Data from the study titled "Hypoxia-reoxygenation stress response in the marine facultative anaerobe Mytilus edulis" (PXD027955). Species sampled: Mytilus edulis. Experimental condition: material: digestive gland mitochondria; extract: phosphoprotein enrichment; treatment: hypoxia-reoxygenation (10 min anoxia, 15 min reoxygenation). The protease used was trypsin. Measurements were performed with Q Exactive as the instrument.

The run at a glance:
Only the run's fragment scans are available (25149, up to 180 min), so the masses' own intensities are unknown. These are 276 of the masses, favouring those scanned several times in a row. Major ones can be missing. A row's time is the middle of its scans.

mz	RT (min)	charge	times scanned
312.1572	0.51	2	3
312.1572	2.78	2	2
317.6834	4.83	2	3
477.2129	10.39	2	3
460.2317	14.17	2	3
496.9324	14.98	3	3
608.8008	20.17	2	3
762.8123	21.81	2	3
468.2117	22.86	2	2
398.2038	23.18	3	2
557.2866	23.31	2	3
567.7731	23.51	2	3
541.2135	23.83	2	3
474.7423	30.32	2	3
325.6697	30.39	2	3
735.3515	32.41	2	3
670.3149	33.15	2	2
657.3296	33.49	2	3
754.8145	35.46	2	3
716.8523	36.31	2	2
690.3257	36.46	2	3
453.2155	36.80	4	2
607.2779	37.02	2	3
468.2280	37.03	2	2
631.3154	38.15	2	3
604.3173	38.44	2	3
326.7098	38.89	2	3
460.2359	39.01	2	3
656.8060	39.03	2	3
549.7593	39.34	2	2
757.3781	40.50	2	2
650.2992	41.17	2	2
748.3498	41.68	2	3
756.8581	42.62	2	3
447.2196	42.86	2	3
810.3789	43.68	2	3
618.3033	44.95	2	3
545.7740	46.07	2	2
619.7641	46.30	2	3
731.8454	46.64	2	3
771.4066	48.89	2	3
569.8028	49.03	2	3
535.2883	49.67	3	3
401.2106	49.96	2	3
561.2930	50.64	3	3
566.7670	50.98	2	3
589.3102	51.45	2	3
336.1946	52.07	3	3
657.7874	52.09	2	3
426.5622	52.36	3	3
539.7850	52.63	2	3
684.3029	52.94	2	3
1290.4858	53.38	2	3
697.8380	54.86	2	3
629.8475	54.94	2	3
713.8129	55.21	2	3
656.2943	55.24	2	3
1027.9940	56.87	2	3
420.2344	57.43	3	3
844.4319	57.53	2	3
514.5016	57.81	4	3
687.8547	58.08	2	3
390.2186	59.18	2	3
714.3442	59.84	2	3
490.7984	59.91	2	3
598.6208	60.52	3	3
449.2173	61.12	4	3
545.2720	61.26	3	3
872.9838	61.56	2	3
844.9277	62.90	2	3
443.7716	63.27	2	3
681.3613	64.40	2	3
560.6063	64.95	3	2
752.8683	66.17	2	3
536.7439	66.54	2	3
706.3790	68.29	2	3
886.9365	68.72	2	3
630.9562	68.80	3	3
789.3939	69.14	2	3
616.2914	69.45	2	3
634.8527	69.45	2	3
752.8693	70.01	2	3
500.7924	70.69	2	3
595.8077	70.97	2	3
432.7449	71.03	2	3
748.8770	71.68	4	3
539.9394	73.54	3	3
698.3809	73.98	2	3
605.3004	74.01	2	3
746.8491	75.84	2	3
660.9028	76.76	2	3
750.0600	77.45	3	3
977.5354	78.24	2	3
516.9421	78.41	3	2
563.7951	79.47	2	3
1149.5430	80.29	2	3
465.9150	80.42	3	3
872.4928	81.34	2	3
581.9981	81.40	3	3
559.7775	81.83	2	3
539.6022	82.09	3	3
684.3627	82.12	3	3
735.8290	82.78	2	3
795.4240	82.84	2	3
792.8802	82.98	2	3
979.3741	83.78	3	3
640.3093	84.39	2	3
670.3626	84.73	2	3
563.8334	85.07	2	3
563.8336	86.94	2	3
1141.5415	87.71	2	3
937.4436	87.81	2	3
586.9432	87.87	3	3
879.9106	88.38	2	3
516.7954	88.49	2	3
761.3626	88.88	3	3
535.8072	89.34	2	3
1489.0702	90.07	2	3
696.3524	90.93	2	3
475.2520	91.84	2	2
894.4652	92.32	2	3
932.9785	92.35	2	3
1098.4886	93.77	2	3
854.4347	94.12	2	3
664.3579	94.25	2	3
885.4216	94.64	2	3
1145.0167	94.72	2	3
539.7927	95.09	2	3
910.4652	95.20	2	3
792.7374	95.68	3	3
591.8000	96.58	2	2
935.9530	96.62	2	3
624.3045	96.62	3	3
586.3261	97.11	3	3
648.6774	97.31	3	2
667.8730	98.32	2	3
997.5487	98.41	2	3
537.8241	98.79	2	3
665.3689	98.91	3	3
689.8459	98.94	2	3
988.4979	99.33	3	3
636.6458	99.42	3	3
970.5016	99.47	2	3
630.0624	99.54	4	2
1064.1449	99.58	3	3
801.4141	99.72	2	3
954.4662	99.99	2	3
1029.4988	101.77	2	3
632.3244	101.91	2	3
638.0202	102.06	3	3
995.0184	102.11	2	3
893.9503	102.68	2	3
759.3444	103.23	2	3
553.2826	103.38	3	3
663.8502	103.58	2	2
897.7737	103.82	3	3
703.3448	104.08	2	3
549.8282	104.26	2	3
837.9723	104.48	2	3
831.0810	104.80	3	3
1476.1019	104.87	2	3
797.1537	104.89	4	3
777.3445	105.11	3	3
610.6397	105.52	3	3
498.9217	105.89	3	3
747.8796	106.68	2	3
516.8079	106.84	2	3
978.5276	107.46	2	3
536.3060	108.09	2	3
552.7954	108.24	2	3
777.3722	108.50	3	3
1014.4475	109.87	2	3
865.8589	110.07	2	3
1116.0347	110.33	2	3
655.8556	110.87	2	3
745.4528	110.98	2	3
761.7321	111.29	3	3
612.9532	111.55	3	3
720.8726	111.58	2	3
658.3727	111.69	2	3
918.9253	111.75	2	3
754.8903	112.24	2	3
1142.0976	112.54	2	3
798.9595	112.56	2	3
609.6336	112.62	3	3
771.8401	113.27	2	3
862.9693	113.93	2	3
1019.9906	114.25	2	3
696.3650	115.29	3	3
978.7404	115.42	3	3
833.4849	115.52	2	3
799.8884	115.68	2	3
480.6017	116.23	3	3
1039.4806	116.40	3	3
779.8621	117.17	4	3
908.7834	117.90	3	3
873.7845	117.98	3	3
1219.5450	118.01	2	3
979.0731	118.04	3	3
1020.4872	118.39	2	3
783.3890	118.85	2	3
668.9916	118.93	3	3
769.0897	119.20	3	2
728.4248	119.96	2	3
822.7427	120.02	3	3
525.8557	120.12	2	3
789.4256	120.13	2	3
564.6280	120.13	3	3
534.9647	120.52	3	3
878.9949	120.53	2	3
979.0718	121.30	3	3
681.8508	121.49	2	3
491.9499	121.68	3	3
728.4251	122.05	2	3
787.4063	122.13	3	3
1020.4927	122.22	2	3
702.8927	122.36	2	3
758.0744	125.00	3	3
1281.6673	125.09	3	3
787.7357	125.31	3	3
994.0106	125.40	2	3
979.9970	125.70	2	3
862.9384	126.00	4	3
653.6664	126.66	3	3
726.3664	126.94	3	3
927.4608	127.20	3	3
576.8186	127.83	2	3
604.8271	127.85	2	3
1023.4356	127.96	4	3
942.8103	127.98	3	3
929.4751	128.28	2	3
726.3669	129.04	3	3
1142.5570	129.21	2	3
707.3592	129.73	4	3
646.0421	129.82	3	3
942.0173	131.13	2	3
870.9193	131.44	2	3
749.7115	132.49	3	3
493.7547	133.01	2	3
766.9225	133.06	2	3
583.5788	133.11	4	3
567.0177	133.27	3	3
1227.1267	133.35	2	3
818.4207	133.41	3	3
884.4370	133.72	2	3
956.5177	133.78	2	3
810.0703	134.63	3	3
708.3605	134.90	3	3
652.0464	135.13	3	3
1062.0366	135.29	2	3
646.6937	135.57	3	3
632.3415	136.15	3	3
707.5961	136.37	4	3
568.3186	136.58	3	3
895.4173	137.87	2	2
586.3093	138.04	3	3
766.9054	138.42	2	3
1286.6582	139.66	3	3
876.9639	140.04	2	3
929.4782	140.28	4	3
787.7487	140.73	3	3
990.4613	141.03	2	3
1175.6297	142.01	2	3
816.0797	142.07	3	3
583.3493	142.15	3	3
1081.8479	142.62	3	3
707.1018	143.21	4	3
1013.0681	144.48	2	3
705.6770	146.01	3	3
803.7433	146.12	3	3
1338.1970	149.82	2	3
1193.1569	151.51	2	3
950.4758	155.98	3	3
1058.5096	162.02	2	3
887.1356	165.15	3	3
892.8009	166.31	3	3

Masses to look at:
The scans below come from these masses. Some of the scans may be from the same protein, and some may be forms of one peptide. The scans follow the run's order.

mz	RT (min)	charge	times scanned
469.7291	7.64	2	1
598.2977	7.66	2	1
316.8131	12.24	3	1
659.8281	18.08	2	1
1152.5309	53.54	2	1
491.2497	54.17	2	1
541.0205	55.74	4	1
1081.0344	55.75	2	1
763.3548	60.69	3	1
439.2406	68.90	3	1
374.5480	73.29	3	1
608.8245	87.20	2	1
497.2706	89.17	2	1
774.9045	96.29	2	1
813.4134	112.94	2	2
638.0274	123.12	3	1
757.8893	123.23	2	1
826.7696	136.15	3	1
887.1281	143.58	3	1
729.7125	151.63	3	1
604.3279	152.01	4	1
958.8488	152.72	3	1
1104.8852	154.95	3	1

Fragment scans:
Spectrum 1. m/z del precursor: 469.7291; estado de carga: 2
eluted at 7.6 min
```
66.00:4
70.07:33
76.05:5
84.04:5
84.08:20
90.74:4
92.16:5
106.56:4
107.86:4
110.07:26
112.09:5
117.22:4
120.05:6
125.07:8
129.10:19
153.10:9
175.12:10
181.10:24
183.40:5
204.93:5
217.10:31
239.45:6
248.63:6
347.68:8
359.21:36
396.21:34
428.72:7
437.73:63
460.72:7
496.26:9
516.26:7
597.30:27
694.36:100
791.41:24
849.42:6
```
Top hit: M(ox)PPTHPSR
Est. probability: 99%
From: YWHAB_Q_Z (MEDL_42393, A0A8S3TGS3)
Matched peaks: 175.12 = y1, 359.21 = y3, 496.26 = y4, 248.63 = y4^2, 597.30 = y5, 694.36 = y6, 347.68 = y6^2, 791.41 = y7, 396.21 = y7^2, 181.10 = b2-CH4SO, 120.05 = a1, 217.10 = a2, 437.73 = precursor-CH4SO^2, 460.72 = precursor-H2O^2, 70.07 = imm. P, 110.07 = imm. H, 112.09 = imm. R-NH3

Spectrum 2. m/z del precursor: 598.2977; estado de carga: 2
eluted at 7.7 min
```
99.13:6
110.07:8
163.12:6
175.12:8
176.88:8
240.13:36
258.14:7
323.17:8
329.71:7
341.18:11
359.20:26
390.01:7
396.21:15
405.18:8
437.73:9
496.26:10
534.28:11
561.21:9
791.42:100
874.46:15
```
Against scan 1, this peptide measures about 257.14 Da heavier. Shared peaks include scan 1's y1, y3, y4, y7 and y7^2.
Top hit: EKM(ox)PPTHPSR
Est. probability: 99%
From: YWHAB_Q_Z (MEDL_42393, A0A8S3TGS3)
Matched peaks: 175.12 = y1, 359.20 = y3, 496.26 = y4, 791.42 = y7, 396.21 = y7^2, 258.14 = b2, 405.18 = b3, 240.13 = b2-H2O, 341.18 = b3-CH4SO, 110.07 = imm. H

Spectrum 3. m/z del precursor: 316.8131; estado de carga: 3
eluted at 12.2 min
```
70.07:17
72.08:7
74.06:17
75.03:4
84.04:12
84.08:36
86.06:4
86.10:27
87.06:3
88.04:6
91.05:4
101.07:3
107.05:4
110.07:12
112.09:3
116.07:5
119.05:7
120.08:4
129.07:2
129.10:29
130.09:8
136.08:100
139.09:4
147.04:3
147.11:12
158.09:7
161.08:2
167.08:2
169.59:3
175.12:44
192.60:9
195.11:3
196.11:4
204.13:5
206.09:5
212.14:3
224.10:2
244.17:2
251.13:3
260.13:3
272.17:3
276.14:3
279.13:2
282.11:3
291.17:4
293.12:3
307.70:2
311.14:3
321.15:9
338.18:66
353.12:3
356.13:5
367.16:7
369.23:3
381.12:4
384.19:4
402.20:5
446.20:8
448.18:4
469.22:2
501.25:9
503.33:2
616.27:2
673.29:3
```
Top hit: M(ox)KGDYYR
Est. probability: 99%
From: YWHAB_Q_Z (MEDL_42393, A0A8S3TGS3)
Matched peaks: 175.12 = y1, 338.18 = y2, 169.59 = y2^2, 501.25 = y3, 251.13 = y3^2, 616.27 = y4, 673.29 = y5, 276.14 = b2, 167.08 = b3^2, 448.18 = b4, 158.09 = y1-NH3, 321.15 = y2-NH3, 161.08 = y2-NH3^2, 212.14 = b2-CH4SO, 384.19 = b4-CH4SO, 311.14 = precursor-NH3^3, 84.08 = imm. K-NH3, 88.04 = imm. D, 112.09 = imm. R-NH3, 136.08 = imm. Y

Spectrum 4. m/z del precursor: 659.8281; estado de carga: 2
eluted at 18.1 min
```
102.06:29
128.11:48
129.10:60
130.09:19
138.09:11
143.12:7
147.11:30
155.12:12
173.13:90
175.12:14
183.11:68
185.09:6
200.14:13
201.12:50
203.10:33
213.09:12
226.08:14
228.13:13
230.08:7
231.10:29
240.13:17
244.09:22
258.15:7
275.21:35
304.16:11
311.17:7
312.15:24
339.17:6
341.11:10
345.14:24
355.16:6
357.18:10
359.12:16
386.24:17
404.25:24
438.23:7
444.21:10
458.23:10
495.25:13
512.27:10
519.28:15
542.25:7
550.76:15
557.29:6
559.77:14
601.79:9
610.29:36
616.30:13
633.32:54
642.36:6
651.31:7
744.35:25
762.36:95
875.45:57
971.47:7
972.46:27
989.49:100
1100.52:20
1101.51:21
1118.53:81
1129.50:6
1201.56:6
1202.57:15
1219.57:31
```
Top hit: VTENLENDEKK
Est. probability: 99%
From: YWHAB_Q_Z (MEDL_42393, A0A8S3TGS3)
Matched peaks: 147.11 = y1, 275.21 = y2, 404.25 = y3, 519.28 = y4, 633.32 = y5, 762.36 = y6, 875.45 = y7, 438.23 = y7^2, 989.49 = y8, 495.25 = y8^2, 1118.53 = y9, 559.77 = y9^2, 1219.57 = y10, 610.29 = y10^2, 201.12 = b2, 444.21 = b4, 557.29 = b5, 129.10 = y1-H2O, 130.09 = y1-NH3, 386.24 = y3-H2O, 616.30 = y5-NH3, 744.35 = y6-H2O, 971.47 = y8-H2O, 972.46 = y8-NH3, 1100.52 = y9-H2O, 1101.51 = y9-NH3, 550.76 = y9-H2O^2, 1201.56 = y10-H2O, 601.79 = y10-NH3^2, 183.11 = b2-H2O, 312.15 = b3-H2O, 173.13 = a2, 651.31 = precursor-NH3^2, 200.14 = NL-CO internal, 203.10 = TE-CO internal, 213.09 = TE-H2O internal, 226.08 = EN-H2O internal, 228.13 = NL internal, 230.08 = ND internal, 231.10 = TE internal, 240.13 = EK-H2O internal, 244.09 = EN internal, 258.15 = EK internal, 339.17 = ENL-H2O internal, 341.11 = END-H2O internal, 345.14 = TEN internal, 357.18 = ENL internal, 359.12 = END internal, 458.23 = TENL internal, 102.06 = imm. E

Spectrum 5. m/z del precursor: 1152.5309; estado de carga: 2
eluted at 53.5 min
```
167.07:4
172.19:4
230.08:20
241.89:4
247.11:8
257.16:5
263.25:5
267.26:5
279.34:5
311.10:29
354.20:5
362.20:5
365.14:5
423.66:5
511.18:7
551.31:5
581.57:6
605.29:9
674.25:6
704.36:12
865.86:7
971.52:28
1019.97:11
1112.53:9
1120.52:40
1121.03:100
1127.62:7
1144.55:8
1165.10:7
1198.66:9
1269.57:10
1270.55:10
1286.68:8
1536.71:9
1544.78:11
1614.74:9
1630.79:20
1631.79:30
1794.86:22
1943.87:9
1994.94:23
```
Top hit: YM(ox)AEYSSEEARPGIVENSQK
Est. probability: 90%
From: YWHAB_Q_Z (MEDL_42393, A0A8S3TGS3)
Matched peaks: 362.20 = y3, 605.29 = y5, 704.36 = y6, 971.52 = y9, 1127.62 = y10, 1198.66 = y11, 1630.79 = y15, 311.10 = b2, 511.18 = b4, 674.25 = b5, 257.16 = y2-H2O, 247.11 = b2-CH4SO, 1120.52 = precursor-CH4SO^2, 1121.03 = precursor-CH4SO^2 M+1, 1631.79 = y15 M+1

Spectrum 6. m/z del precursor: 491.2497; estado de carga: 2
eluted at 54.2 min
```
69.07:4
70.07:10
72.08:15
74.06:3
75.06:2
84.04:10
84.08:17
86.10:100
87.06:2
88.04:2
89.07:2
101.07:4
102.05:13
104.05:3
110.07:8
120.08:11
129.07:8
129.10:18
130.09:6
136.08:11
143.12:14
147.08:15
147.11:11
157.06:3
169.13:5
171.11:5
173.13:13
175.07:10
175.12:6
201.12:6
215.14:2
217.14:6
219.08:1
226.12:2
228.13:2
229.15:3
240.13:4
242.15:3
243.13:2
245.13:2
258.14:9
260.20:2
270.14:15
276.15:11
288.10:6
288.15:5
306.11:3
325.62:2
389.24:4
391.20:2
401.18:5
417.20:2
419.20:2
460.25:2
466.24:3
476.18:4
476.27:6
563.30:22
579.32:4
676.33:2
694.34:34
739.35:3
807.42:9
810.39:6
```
Top hit: SSIMSSIEK
Est. probability: 99%
From: HLCS (MEDL_61781, A0A8S3V5V8)
Matched peaks: 147.11 = y1, 276.15 = y2, 389.24 = y3, 476.27 = y4, 563.30 = y5, 694.34 = y6, 807.42 = y7, 175.07 = b2, 288.15 = b3, 419.20 = b4, 129.10 = y1-H2O, 130.09 = y1-NH3, 258.14 = y2-H2O, 676.33 = y6-H2O, 157.06 = b2-H2O, 270.14 = b3-H2O, 401.18 = b4-H2O, 147.08 = a2, 391.20 = a4, 173.13 = SI-CO internal, 201.12 = SI internal, 215.14 = IE-CO internal, 217.14 = IM-CO internal, 219.08 = MS internal, 243.13 = IE internal, 245.13 = IM internal, 288.10 = MSS-H2O internal, 306.11 = MSS internal, 417.20 = SSIE internal, 84.04 = imm. E-H2O, 84.08 = imm. K-NH3, 86.10 = imm. L/I, 102.05 = imm. E, 104.05 = imm. M

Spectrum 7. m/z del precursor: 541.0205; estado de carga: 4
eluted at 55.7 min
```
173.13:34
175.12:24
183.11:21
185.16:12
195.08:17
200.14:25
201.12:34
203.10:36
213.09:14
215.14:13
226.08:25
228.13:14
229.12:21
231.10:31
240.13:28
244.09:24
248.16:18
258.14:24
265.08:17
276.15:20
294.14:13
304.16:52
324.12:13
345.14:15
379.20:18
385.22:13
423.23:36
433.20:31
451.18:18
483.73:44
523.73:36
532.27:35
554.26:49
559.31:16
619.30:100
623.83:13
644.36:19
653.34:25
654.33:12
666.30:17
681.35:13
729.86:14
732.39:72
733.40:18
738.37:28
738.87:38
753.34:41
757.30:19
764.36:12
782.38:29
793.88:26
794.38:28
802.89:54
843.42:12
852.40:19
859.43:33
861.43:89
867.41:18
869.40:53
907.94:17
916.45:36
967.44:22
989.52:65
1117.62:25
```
Relative to scan 4, this peptide measures about 842.41 Da heavier. Recurring here: that scan's b2. Moved by the same mass, divided by the ion's charge: that scan's y1 to 989.52 (y8 here), y2 to 1117.62 (y9 here), y7^2 to 859.43 (y14^2 here), y8^2 to 916.45 (y15^2 here).
Top hit: VTENLENDEKKELSVEER
Est. probability: 99%
From: YWHAB_Q_Z (MEDL_42393, A0A8S3TGS3)
Matched peaks: 175.12 = y1, 304.16 = y2, 433.20 = y3, 532.27 = y4, 619.30 = y5, 732.39 = y6, 861.43 = y7, 989.52 = y8, 1117.62 = y9, 559.31 = y9^2, 623.83 = y10^2, 681.35 = y11^2, 738.37 = y12^2, 802.89 = y13^2, 859.43 = y14^2, 916.45 = y15^2, 201.12 = b2, 843.42 = y7-H2O, 729.86 = y12-NH3^2, 793.88 = y13-H2O^2, 794.38 = y13-NH3^2, 907.94 = y15-NH3^2, 183.11 = b2-H2O, 173.13 = a2, 200.14 = NL-CO internal, 203.10 = TE-CO internal, 213.09 = TE-H2O internal, 226.08 = EN-H2O internal, 228.13 = NL internal, 229.12 = VE internal, 231.10 = TE internal, 240.13 = EK-H2O internal, 244.09 = EN internal, 258.14 = EK internal, 345.14 = TEN internal, 738.87 = y12^2 M+1

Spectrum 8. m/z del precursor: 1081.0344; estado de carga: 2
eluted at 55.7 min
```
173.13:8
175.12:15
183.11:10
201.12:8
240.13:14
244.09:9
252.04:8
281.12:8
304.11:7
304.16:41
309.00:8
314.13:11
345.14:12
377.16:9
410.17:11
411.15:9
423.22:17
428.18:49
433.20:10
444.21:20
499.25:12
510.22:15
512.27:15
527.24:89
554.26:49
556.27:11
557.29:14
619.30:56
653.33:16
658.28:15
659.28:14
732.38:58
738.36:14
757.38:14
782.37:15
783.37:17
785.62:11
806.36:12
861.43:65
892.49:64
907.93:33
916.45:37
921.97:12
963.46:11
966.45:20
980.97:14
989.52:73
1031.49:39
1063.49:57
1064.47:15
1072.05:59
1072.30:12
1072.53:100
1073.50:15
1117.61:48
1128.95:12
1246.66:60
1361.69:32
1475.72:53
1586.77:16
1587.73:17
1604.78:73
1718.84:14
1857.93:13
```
The same neutral mass as scan 7, in a different charge state and at about the same time. The peaks in common include scan 7's y3, y5, y6, y7, y8, y9, y12^2 and y15^2.
Top hit: VTENLENDEKKELSVEER
Est. probability: 99%
From: YWHAB_Q_Z (MEDL_42393, A0A8S3TGS3)
Matched peaks: 175.12 = y1, 304.16 = y2, 433.20 = y3, 619.30 = y5, 732.38 = y6, 861.43 = y7, 989.52 = y8, 1117.61 = y9, 1246.66 = y10, 1361.69 = y11, 1475.72 = y12, 738.36 = y12^2, 1604.78 = y13, 916.45 = y15^2, 980.97 = y16^2, 1031.49 = y17^2, 201.12 = b2, 444.21 = b4, 557.29 = b5, 1857.93 = b16, 1586.77 = y13-H2O, 1587.73 = y13-NH3, 907.93 = y15-NH3^2, 183.11 = b2-H2O, 782.37 = b7-H2O, 173.13 = a2, 1072.53 = precursor-NH3^2, 244.09 = EN internal, 345.14 = TEN internal

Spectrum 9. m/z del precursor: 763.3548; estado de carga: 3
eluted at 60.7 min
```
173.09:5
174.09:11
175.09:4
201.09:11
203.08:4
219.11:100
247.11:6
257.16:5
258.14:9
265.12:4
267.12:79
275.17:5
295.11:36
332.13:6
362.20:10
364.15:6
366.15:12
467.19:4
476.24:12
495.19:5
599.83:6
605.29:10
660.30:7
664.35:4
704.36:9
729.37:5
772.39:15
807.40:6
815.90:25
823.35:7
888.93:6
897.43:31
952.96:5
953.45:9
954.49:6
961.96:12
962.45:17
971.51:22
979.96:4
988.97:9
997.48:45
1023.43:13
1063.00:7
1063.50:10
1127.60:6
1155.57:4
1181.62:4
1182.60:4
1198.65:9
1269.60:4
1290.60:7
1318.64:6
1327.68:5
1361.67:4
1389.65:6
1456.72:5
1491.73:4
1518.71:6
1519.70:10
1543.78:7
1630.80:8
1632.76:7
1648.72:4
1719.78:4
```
Against scan 5, this peptide measures about 16.00 Da lighter. The peaks in common include scan 5's y3, y5, y6, y9, y10, y11 and y15.
Top hit: YMAEYSSEEARPGIVENSQK
Est. probability: 99%
From: YWHAB_Q_Z (MEDL_42393, A0A8S3TGS3)
Matched peaks: 275.17 = y2, 362.20 = y3, 476.24 = y4, 605.29 = y5, 704.36 = y6, 971.51 = y9, 1127.60 = y10, 1198.65 = y11, 599.83 = y11^2, 1327.68 = y12, 664.35 = y12^2, 1456.72 = y13, 1543.78 = y14, 772.39 = y14^2, 1630.80 = y15, 815.90 = y15^2, 897.43 = y16^2, 961.96 = y17^2, 997.48 = y18^2, 1063.00 = y19^2, 295.11 = b2, 366.15 = b3, 495.19 = b4, 257.16 = y2-H2O, 258.14 = y2-NH3, 173.09 = y3-NH3^2, 954.49 = y9-NH3, 1181.62 = y11-NH3, 952.96 = y17-H2O^2, 988.97 = y18-NH3^2, 267.12 = a2, 175.09 = MA-CO internal, 201.09 = AE internal, 203.08 = MA internal, 332.13 = MAE internal, 364.15 = AEY internal, 953.45 = y17-H2O^2 M+1, 962.45 = y17^2 M+1, 1063.50 = y19^2 M+1

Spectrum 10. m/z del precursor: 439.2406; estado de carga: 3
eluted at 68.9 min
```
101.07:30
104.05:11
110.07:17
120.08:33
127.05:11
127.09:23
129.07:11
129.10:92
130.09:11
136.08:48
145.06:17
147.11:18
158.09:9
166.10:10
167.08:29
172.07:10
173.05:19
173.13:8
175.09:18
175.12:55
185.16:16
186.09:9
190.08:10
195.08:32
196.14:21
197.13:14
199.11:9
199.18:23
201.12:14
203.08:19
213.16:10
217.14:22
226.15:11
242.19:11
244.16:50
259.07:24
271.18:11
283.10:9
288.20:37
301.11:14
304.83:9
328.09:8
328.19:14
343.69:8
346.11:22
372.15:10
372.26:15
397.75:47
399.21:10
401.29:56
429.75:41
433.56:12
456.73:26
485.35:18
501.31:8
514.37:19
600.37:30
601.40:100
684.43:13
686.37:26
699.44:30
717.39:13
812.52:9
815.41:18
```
Top hit: DGQAMIVDIKPK via the M+1 peak
Est. probability: 99%
From: HLCS (MEDL_61781, A0A8S3V5V8)
Matched peaks: 147.11 = y1, 244.16 = y2, 372.26 = y3, 485.35 = y4, 600.37 = y5, 699.44 = y6, 812.52 = y7, 173.05 = b2, 301.11 = b3, 372.15 = b4, 129.10 = y1-H2O, 130.09 = y1-NH3, 226.15 = y2-H2O, 283.10 = b3-H2O, 145.06 = a2, 101.07 = imm. Q, 104.05 = imm. M

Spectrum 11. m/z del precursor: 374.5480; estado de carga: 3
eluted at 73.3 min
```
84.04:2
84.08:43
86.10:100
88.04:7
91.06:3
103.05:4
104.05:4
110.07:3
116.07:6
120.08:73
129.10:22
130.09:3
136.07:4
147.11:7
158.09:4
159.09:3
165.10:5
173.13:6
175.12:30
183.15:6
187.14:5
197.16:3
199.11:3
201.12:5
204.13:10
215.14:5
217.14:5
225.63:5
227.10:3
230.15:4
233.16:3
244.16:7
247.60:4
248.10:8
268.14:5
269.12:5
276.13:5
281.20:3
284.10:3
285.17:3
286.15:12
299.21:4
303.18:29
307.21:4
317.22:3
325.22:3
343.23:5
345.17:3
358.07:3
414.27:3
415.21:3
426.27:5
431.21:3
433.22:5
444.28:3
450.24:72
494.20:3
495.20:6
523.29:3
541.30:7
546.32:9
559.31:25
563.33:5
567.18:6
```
Top hit: KTITDIFQR
Est. probability: 99%
From: HLCS (MEDL_61781, A0A8S3V5V8)
Matched peaks: 175.12 = y1, 303.18 = y2, 450.24 = y3, 225.63 = y3^2, 563.33 = y4, 230.15 = b2, 343.23 = b3, 444.28 = b4, 559.31 = b5, 158.09 = y1-NH3, 285.17 = y2-H2O, 286.15 = y2-NH3, 433.22 = y3-NH3, 325.22 = b3-H2O, 426.27 = b4-H2O, 541.30 = b5-H2O, 187.14 = TI-CO internal, 215.14 = TI internal, 276.13 = FQ internal, 431.21 = TITD internal, 84.04 = imm. Q-NH3, 84.08 = imm. K-NH3, 86.10 = imm. L/I, 88.04 = imm. D, 120.08 = imm. F

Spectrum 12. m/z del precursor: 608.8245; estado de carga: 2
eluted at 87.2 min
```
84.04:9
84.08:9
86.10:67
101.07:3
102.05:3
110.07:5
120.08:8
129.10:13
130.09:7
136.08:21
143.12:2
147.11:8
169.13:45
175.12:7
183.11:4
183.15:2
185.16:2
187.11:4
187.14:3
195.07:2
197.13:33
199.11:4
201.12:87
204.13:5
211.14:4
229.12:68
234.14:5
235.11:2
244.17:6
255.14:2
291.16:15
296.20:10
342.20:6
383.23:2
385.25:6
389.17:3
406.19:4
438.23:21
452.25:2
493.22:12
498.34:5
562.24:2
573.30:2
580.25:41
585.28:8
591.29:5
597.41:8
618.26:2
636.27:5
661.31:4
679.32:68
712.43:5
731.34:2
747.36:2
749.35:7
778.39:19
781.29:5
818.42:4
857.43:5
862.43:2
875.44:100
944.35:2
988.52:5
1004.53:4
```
Top hit: DLLPVVSSDSGK
Est. probability: 99%
From: HLCS (MEDL_61781, A0A8S3V5V8)
Matched peaks: 147.11 = y1, 204.13 = y2, 291.16 = y3, 406.19 = y4, 493.22 = y5, 580.25 = y6, 679.32 = y7, 778.39 = y8, 875.44 = y9, 438.23 = y9^2, 988.52 = y10, 229.12 = b2, 342.20 = b3, 129.10 = y1-H2O, 130.09 = y1-NH3, 187.11 = y2-NH3, 389.17 = y4-NH3, 562.24 = y6-H2O, 661.31 = y7-H2O, 857.43 = y9-H2O, 201.12 = a2, 169.13 = PV-CO internal, 183.15 = LP-CO internal, 197.13 = PV internal, 211.14 = LP internal, 296.20 = PVV internal, 383.23 = PVVS internal, 585.28 = PVVSSD internal, 84.08 = imm. K-NH3, 86.10 = imm. L/I

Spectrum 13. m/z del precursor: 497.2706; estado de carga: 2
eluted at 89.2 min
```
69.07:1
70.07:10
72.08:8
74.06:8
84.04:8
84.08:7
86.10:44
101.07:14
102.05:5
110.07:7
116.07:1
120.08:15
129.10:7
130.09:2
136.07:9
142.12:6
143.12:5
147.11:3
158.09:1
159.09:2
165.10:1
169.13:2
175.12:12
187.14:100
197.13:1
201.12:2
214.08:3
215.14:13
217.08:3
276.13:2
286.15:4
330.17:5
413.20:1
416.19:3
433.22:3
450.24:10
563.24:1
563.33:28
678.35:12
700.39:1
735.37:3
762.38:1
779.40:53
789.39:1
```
Relative to scan 11, the neutral mass is about 128.10 Da lighter. The peaks in common include that scan's y1, y3 and y4. Moved by the same mass: scan 11's b3 to 215.14 (b2 here).
Top hit: TITDIFQR
Est. probability: 99%
From: HLCS (MEDL_61781, A0A8S3V5V8)
Matched peaks: 175.12 = y1, 450.24 = y3, 563.33 = y4, 678.35 = y5, 779.40 = y6, 215.14 = b2, 158.09 = y1-NH3, 286.15 = y2-NH3, 433.22 = y3-NH3, 762.38 = y6-NH3, 197.13 = b2-H2O, 413.20 = b4-H2O, 74.06 = a1, 187.14 = a2, 217.08 = TD internal, 276.13 = FQ internal, 330.17 = ITD internal, 84.04 = imm. Q-NH3, 86.10 = imm. L/I, 101.07 = imm. Q, 120.08 = imm. F

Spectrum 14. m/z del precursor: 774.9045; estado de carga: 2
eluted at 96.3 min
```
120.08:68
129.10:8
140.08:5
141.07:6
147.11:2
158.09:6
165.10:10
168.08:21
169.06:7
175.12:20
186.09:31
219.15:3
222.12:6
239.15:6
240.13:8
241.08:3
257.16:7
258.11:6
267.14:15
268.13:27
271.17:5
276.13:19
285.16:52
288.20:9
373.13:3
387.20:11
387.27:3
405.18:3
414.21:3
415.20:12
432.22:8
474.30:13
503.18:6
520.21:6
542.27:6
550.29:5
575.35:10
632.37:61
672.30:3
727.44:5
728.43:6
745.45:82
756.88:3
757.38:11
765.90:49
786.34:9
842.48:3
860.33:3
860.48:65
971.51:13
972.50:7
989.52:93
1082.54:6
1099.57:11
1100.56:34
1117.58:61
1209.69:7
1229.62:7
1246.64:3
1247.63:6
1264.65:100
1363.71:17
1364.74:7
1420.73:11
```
Top hit: QGVFQEDLGTSVLR
Est. probability: 99%
From: Uncharacterized protein (MEDL_28858, A0A8S3S6W9)
Matched peaks: 175.12 = y1, 288.20 = y2, 387.27 = y3, 474.30 = y4, 575.35 = y5, 632.37 = y6, 745.45 = y7, 860.48 = y8, 989.52 = y9, 1117.58 = y10, 1264.65 = y11, 1363.71 = y12, 1420.73 = y13, 186.09 = b2, 285.16 = b3, 432.22 = b4, 271.17 = y2-NH3, 727.44 = y7-H2O, 728.43 = y7-NH3, 842.48 = y8-H2O, 971.51 = y9-H2O, 972.50 = y9-NH3, 1099.57 = y10-H2O, 1100.56 = y10-NH3, 550.29 = y10-H2O^2, 1246.64 = y11-H2O, 1247.63 = y11-NH3, 168.08 = b2-H2O, 169.06 = b2-NH3, 267.14 = b3-H2O, 268.13 = b3-NH3, 414.21 = b4-H2O, 415.20 = b4-NH3, 542.27 = b5-H2O, 672.30 = b6-NH3, 786.34 = b7-H2O, 158.09 = a2, 257.16 = a3, 765.90 = precursor-H2O^2, 258.11 = QE internal, 276.13 = FQ internal, 373.13 = QED internal, 405.18 = FQE internal, 520.21 = FQED internal, 120.08 = imm. F

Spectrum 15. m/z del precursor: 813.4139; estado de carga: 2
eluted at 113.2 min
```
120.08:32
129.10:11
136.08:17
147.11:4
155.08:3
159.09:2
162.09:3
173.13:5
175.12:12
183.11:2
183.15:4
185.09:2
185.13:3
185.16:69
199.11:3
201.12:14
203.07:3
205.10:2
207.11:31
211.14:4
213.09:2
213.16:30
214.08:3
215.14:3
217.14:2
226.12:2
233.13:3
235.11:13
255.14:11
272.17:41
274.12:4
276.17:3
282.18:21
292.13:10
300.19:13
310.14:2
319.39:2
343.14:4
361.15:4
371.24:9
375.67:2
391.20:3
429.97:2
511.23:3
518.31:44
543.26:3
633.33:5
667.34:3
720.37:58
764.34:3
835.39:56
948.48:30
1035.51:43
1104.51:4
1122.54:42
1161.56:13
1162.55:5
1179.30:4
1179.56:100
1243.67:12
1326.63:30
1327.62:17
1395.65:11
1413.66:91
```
Top hit: VISFGSSLDSDFVPR
Est. probability: 99%
From: HLCS (MEDL_61781, A0A8S3V5V8)
Matched peaks: 175.12 = y1, 272.17 = y2, 371.24 = y3, 518.31 = y4, 633.33 = y5, 720.37 = y6, 835.39 = y7, 948.48 = y8, 1035.51 = y9, 1122.54 = y10, 1179.56 = y11, 1326.63 = y12, 1413.66 = y13, 213.16 = b2, 300.19 = b3, 255.14 = y2-NH3, 1161.56 = y11-H2O, 1395.65 = y13-H2O, 282.18 = b3-H2O, 185.16 = a2, 173.13 = IS-CO internal, 183.11 = IS-H2O internal, 201.12 = IS internal, 203.07 = DS internal, 205.10 = FG internal, 207.11 = SF-CO internal, 235.11 = SF internal, 274.12 = SFG-H2O internal, 292.13 = SFG internal, 120.08 = imm. F

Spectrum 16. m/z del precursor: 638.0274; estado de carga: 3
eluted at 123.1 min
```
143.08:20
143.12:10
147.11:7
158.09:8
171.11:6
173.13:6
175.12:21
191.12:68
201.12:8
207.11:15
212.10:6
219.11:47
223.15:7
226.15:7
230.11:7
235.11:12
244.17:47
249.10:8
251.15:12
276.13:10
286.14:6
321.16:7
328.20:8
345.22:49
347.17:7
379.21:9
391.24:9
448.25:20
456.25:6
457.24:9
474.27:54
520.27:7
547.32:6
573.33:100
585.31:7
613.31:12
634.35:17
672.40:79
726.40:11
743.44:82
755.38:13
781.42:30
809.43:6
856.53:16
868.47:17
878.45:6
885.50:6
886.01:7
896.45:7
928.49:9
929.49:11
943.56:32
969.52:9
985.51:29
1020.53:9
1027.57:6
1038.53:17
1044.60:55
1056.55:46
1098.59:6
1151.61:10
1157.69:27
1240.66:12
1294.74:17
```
Top hit: AASFLQHLTSLAVVEGIR
Est. probability: 99%
From: HLCS (MEDL_61781, A0A8S3V5V8)
Matched peaks: 175.12 = y1, 345.22 = y3, 474.27 = y4, 573.33 = y5, 672.40 = y6, 743.44 = y7, 856.53 = y8, 943.56 = y9, 1044.60 = y10, 1157.69 = y11, 1294.74 = y12, 885.50 = y16^2, 143.08 = b2, 230.11 = b3, 755.38 = b7, 868.47 = b8, 969.52 = b9, 1056.55 = b10, 585.31 = b11^2, 1240.66 = b12, 158.09 = y1-NH3, 328.20 = y3-NH3, 456.25 = y4-H2O, 457.24 = y4-NH3, 1027.57 = y10-NH3, 212.10 = b3-H2O, 1038.53 = b10-H2O, 520.27 = b10-NH3^2, 1151.61 = b11-H2O, 143.12 = AV-CO internal, 171.11 = AV internal, 173.13 = SL-CO internal, 201.12 = SL internal, 207.11 = SF-CO internal, 223.15 = HL-CO internal, 235.11 = SF internal, 251.15 = HL internal, 286.14 = VEG internal, 379.21 = LQH internal, 886.01 = y16^2 M+1

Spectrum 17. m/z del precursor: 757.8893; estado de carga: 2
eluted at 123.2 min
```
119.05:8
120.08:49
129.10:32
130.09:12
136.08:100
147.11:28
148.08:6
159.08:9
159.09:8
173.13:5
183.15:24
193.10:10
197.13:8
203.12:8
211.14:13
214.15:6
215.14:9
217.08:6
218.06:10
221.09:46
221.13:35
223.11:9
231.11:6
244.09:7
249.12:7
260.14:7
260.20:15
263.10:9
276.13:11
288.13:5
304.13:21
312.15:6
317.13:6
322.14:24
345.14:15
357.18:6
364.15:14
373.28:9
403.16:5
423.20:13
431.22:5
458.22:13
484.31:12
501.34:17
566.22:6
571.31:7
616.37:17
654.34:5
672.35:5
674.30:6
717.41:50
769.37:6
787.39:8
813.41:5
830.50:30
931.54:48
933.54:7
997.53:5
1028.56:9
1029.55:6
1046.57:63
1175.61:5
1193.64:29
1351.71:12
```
Top hit: YGTFDTLTDQLLK
Est. probability: 99%
From: HLCS (MEDL_61781, A0A8S3V5V8)
Matched peaks: 147.11 = y1, 260.20 = y2, 373.28 = y3, 501.34 = y4, 616.37 = y5, 717.41 = y6, 830.50 = y7, 931.54 = y8, 1046.57 = y9, 1193.64 = y10, 1351.71 = y12, 221.09 = b2, 322.14 = b3, 129.10 = y1-H2O, 130.09 = y1-NH3, 484.31 = y4-NH3, 1028.56 = y9-H2O, 1029.55 = y9-NH3, 304.13 = b3-H2O, 566.22 = b5-H2O, 193.10 = a2, 159.08 = GT internal, 197.13 = TL-H2O internal, 215.14 = TL internal, 217.08 = DT internal, 221.13 = TF-CO internal, 231.11 = TF-H2O internal, 244.09 = DQ internal, 249.12 = TF internal, 263.10 = FD internal, 345.14 = TDQ internal, 357.18 = DQL internal, 364.15 = TFD internal, 431.22 = DTLT internal, 458.22 = LTDQ internal, 120.08 = imm. F, 136.08 = imm. Y

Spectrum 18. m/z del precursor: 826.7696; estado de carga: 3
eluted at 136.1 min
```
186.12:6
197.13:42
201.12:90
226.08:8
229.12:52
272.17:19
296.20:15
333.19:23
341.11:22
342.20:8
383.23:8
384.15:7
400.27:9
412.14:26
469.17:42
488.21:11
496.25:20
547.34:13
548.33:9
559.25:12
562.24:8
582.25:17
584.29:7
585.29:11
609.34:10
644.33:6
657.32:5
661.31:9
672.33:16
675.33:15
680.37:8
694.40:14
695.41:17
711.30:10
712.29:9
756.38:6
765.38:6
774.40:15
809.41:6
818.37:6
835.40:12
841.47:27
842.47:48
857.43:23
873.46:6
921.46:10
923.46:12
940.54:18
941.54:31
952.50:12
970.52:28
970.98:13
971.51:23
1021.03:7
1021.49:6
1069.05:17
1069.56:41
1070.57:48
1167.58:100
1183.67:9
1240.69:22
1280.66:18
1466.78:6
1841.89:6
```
Compared with scan 12, this peptide measures about 1261.65 Da heavier. The peaks in common include that scan's b2 and b3. Shifted by that mass, divided by the ion's charge: that scan's y6 to 1841.89 (y16 here), y9^2 to 1069.05 (y19^2 here).
Top hit: DLLPVVSSDSGKIPFNEALYWK
Est. probability: 99%
From: HLCS (MEDL_61781, A0A8S3V5V8)
Matched peaks: 333.19 = y2, 496.25 = y3, 609.34 = y4, 680.37 = y5, 809.41 = y6, 923.46 = y7, 1167.58 = y9, 584.29 = y9^2, 1280.66 = y10, 1841.89 = y16, 921.46 = y16^2, 970.98 = y17^2, 1069.05 = y19^2, 229.12 = b2, 342.20 = b3, 201.12 = a2, 296.20 = PVV internal, 383.23 = PVVS internal, 488.21 = PFNE internal, 559.25 = PFNEA internal, 585.29 = PVVSSD internal, 672.33 = PFNEAL internal, 1069.56 = y19^2 M+1

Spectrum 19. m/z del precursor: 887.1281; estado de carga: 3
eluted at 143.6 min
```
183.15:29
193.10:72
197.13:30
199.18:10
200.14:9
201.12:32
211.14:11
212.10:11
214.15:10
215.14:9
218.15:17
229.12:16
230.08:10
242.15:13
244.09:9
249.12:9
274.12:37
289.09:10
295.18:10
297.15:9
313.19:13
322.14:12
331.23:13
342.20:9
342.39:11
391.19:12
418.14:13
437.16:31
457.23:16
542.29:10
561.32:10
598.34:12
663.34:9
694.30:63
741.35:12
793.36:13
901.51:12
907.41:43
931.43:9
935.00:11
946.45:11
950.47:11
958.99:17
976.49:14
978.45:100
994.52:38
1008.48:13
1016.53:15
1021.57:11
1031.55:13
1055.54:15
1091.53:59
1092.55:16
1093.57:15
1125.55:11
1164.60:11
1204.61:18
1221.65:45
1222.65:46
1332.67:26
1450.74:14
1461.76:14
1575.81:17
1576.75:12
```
Top hit: IC(cam)QEVLDLLDKQLLANVTSDESR
Est. probability: 99%
From: YWHAB_Q_Z (MEDL_42393, A0A8S3TGS3)
Matched peaks: 391.19 = y3, 694.30 = y6, 793.36 = y7, 907.41 = y8, 978.45 = y9, 1091.53 = y10, 1204.61 = y11, 1332.67 = y12, 1575.81 = y14, 958.99 = y17^2, 274.12 = b2, 950.47 = y17-NH3^2, 418.14 = C(cam)QE internal, 457.23 = EVLD internal

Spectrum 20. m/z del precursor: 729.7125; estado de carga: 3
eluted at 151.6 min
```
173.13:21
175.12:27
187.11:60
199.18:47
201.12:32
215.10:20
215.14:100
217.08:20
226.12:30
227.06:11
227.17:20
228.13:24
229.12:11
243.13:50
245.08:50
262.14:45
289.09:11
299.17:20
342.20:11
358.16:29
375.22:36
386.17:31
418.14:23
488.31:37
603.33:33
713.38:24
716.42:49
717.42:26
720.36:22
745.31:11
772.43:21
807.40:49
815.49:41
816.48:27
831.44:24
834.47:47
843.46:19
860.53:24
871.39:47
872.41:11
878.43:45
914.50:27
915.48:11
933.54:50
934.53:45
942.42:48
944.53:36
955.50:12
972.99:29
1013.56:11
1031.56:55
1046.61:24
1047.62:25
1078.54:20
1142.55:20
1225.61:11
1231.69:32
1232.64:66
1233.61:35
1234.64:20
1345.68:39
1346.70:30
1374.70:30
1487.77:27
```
Top hit: LEDELNKIC(cam)QEVLDLLDK
Est. probability: 99%
From: YWHAB_Q_Z (MEDL_42393, A0A8S3TGS3)
Matched peaks: 262.14 = y2, 375.22 = y3, 488.31 = y4, 603.33 = y5, 716.42 = y6, 815.49 = y7, 944.53 = y8, 1232.64 = y10, 1345.68 = y11, 915.48 = y15^2, 972.99 = y16^2, 243.13 = b2, 358.16 = b3, 955.50 = b8, 1225.61 = b10-H2O, 215.14 = a2, 342.20 = EVL internal, 418.14 = C(cam)QE internal

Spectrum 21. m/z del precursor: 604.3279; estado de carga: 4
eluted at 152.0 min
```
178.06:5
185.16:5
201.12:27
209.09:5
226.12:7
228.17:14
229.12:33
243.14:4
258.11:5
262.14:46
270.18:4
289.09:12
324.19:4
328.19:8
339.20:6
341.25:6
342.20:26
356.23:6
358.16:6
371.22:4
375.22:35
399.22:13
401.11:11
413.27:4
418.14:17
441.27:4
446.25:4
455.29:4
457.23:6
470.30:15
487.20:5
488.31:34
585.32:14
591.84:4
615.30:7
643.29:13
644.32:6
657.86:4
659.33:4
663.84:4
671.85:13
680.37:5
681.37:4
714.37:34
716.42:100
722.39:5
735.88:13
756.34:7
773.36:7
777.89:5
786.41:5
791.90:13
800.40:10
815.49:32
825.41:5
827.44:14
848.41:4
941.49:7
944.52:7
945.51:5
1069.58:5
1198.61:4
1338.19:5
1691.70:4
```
Compared with scan 20, this peptide measures about 227.17 Da heavier. Shared peaks include that scan's y2, y3, y4, y6, y7 and y8. Moved by the same mass: scan 20's b2 to 470.30 (b4 here), b3 to 585.32 (b5 here).
Top hit: VKLEDELNKIC(cam)QEVLDLLDK
Est. probability: 99%
From: YWHAB_Q_Z (MEDL_42393, A0A8S3TGS3)
Matched peaks: 262.14 = y2, 375.22 = y3, 488.31 = y4, 716.42 = y6, 815.49 = y7, 944.52 = y8, 228.17 = b2, 341.25 = b3, 470.30 = b4, 585.32 = b5, 714.37 = b6, 827.44 = b7, 941.49 = b8, 1069.58 = b9, 591.84 = b10^2, 671.85 = b11^2, 735.88 = b12^2, 800.40 = b13^2, 791.90 = b13-NH3^2, 201.12 = EV-CO internal, 229.12 = EV internal, 243.14 = NK internal, 258.11 = QE internal, 289.09 = C(cam)Q internal, 324.19 = EVL-H2O internal, 328.19 = VLD internal, 342.20 = EVL internal, 356.23 = LNK internal, 358.16 = LED internal, 418.14 = C(cam)QE internal, 441.27 = VLDL internal, 455.29 = LDLL internal, 457.23 = EVLD internal, 487.20 = LEDE internal

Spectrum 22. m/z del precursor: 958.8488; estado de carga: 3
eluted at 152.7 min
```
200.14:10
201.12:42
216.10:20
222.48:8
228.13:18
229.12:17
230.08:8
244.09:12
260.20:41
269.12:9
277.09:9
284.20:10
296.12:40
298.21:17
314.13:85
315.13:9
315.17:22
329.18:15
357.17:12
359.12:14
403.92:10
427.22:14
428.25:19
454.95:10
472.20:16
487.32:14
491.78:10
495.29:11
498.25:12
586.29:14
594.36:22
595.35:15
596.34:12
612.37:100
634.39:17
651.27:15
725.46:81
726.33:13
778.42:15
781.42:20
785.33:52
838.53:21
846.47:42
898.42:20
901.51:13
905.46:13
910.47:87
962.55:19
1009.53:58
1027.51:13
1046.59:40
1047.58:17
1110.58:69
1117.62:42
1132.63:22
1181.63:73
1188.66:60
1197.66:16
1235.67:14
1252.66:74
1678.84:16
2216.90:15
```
Top hit: none found

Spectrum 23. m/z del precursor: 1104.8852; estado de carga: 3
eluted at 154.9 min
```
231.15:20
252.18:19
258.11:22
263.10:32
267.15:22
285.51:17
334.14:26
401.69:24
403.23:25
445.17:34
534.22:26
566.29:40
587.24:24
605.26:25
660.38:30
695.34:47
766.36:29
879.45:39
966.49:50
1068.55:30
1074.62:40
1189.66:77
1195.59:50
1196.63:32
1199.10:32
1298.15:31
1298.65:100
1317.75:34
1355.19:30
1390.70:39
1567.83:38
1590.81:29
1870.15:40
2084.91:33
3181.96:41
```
Top hit: EAFDAAIAELDNLDQESYKDSTLIMQLLR
Est. probability: 90%
From: YWHAB_Q_Z (MEDL_42393, A0A8S3TGS3)
Matched peaks: 660.38 = y5, 1074.62 = y9, 1189.66 = y10, 1317.75 = y11, 1567.83 = y13, 1298.15 = y22^2, 534.22 = b5, 605.26 = b6, 445.17 = b4-H2O, 587.24 = b6-H2O, 258.11 = DAA internal, 334.14 = AFD internal

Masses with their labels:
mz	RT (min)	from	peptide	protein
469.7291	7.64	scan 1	M(ox)PPTHPSR	YWHAB_Q_Z (A0A8S3TGS3)
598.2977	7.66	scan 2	EKM(ox)PPTHPSR	YWHAB_Q_Z (A0A8S3TGS3)
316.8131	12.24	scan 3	M(ox)KGDYYR	YWHAB_Q_Z (A0A8S3TGS3)
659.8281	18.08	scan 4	VTENLENDEKK	YWHAB_Q_Z (A0A8S3TGS3)
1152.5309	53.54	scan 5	YM(ox)AEYSSEEARPGIVENSQK	YWHAB_Q_Z (A0A8S3TGS3)
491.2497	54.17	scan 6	SSIMSSIEK	HLCS (A0A8S3V5V8)
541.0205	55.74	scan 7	VTENLENDEKKELSVEER	YWHAB_Q_Z (A0A8S3TGS3)
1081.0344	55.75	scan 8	VTENLENDEKKELSVEER	YWHAB_Q_Z (A0A8S3TGS3)
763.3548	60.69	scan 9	YMAEYSSEEARPGIVENSQK	YWHAB_Q_Z (A0A8S3TGS3)
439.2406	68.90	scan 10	DGQAMIVDIKPK via the M+1 peak	HLCS (A0A8S3V5V8)
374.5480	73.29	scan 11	KTITDIFQR	HLCS (A0A8S3V5V8)
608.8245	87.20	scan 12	DLLPVVSSDSGK	HLCS (A0A8S3V5V8)
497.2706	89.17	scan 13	TITDIFQR	HLCS (A0A8S3V5V8)
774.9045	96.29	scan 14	QGVFQEDLGTSVLR	Uncharacterized protein (A0A8S3S6W9)
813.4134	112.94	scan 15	VISFGSSLDSDFVPR	HLCS (A0A8S3V5V8)
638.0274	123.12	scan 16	AASFLQHLTSLAVVEGIR	HLCS (A0A8S3V5V8)
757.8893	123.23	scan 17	YGTFDTLTDQLLK	HLCS (A0A8S3V5V8)
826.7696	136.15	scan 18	DLLPVVSSDSGKIPFNEALYWK	HLCS (A0A8S3V5V8)
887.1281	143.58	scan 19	IC(cam)QEVLDLLDKQLLANVTSDESR	YWHAB_Q_Z (A0A8S3TGS3)
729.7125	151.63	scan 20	LEDELNKIC(cam)QEVLDLLDK	YWHAB_Q_Z (A0A8S3TGS3)
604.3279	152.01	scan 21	VKLEDELNKIC(cam)QEVLDLLDK	YWHAB_Q_Z (A0A8S3TGS3)
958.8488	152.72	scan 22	unassigned	-
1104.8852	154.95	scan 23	EAFDAAIAELDNLDQESYKDSTLIMQLLR	YWHAB_Q_Z (A0A8S3TGS3)

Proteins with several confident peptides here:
- Scans 1, 2, 3, 4, 5, 7, 8, 9, 19, 20, 21 and 23: 10 peptides of YWHAB_Q_Z (MEDL_42393, A0A8S3TGS3). These scans cover residues 32-49, 92-123, 129-155, 166-175 and 202-230 of its 248 residues.
- Scans 6, 10, 11, 12, 13, 15, 16, 17 and 18: 9 peptides of HLCS (MEDL_61781, A0A8S3V5V8). These scans cover residues 27-35, 43-55, 331-345, 394-405, 445-453, 481-502 and 581-598 of its 668 residues.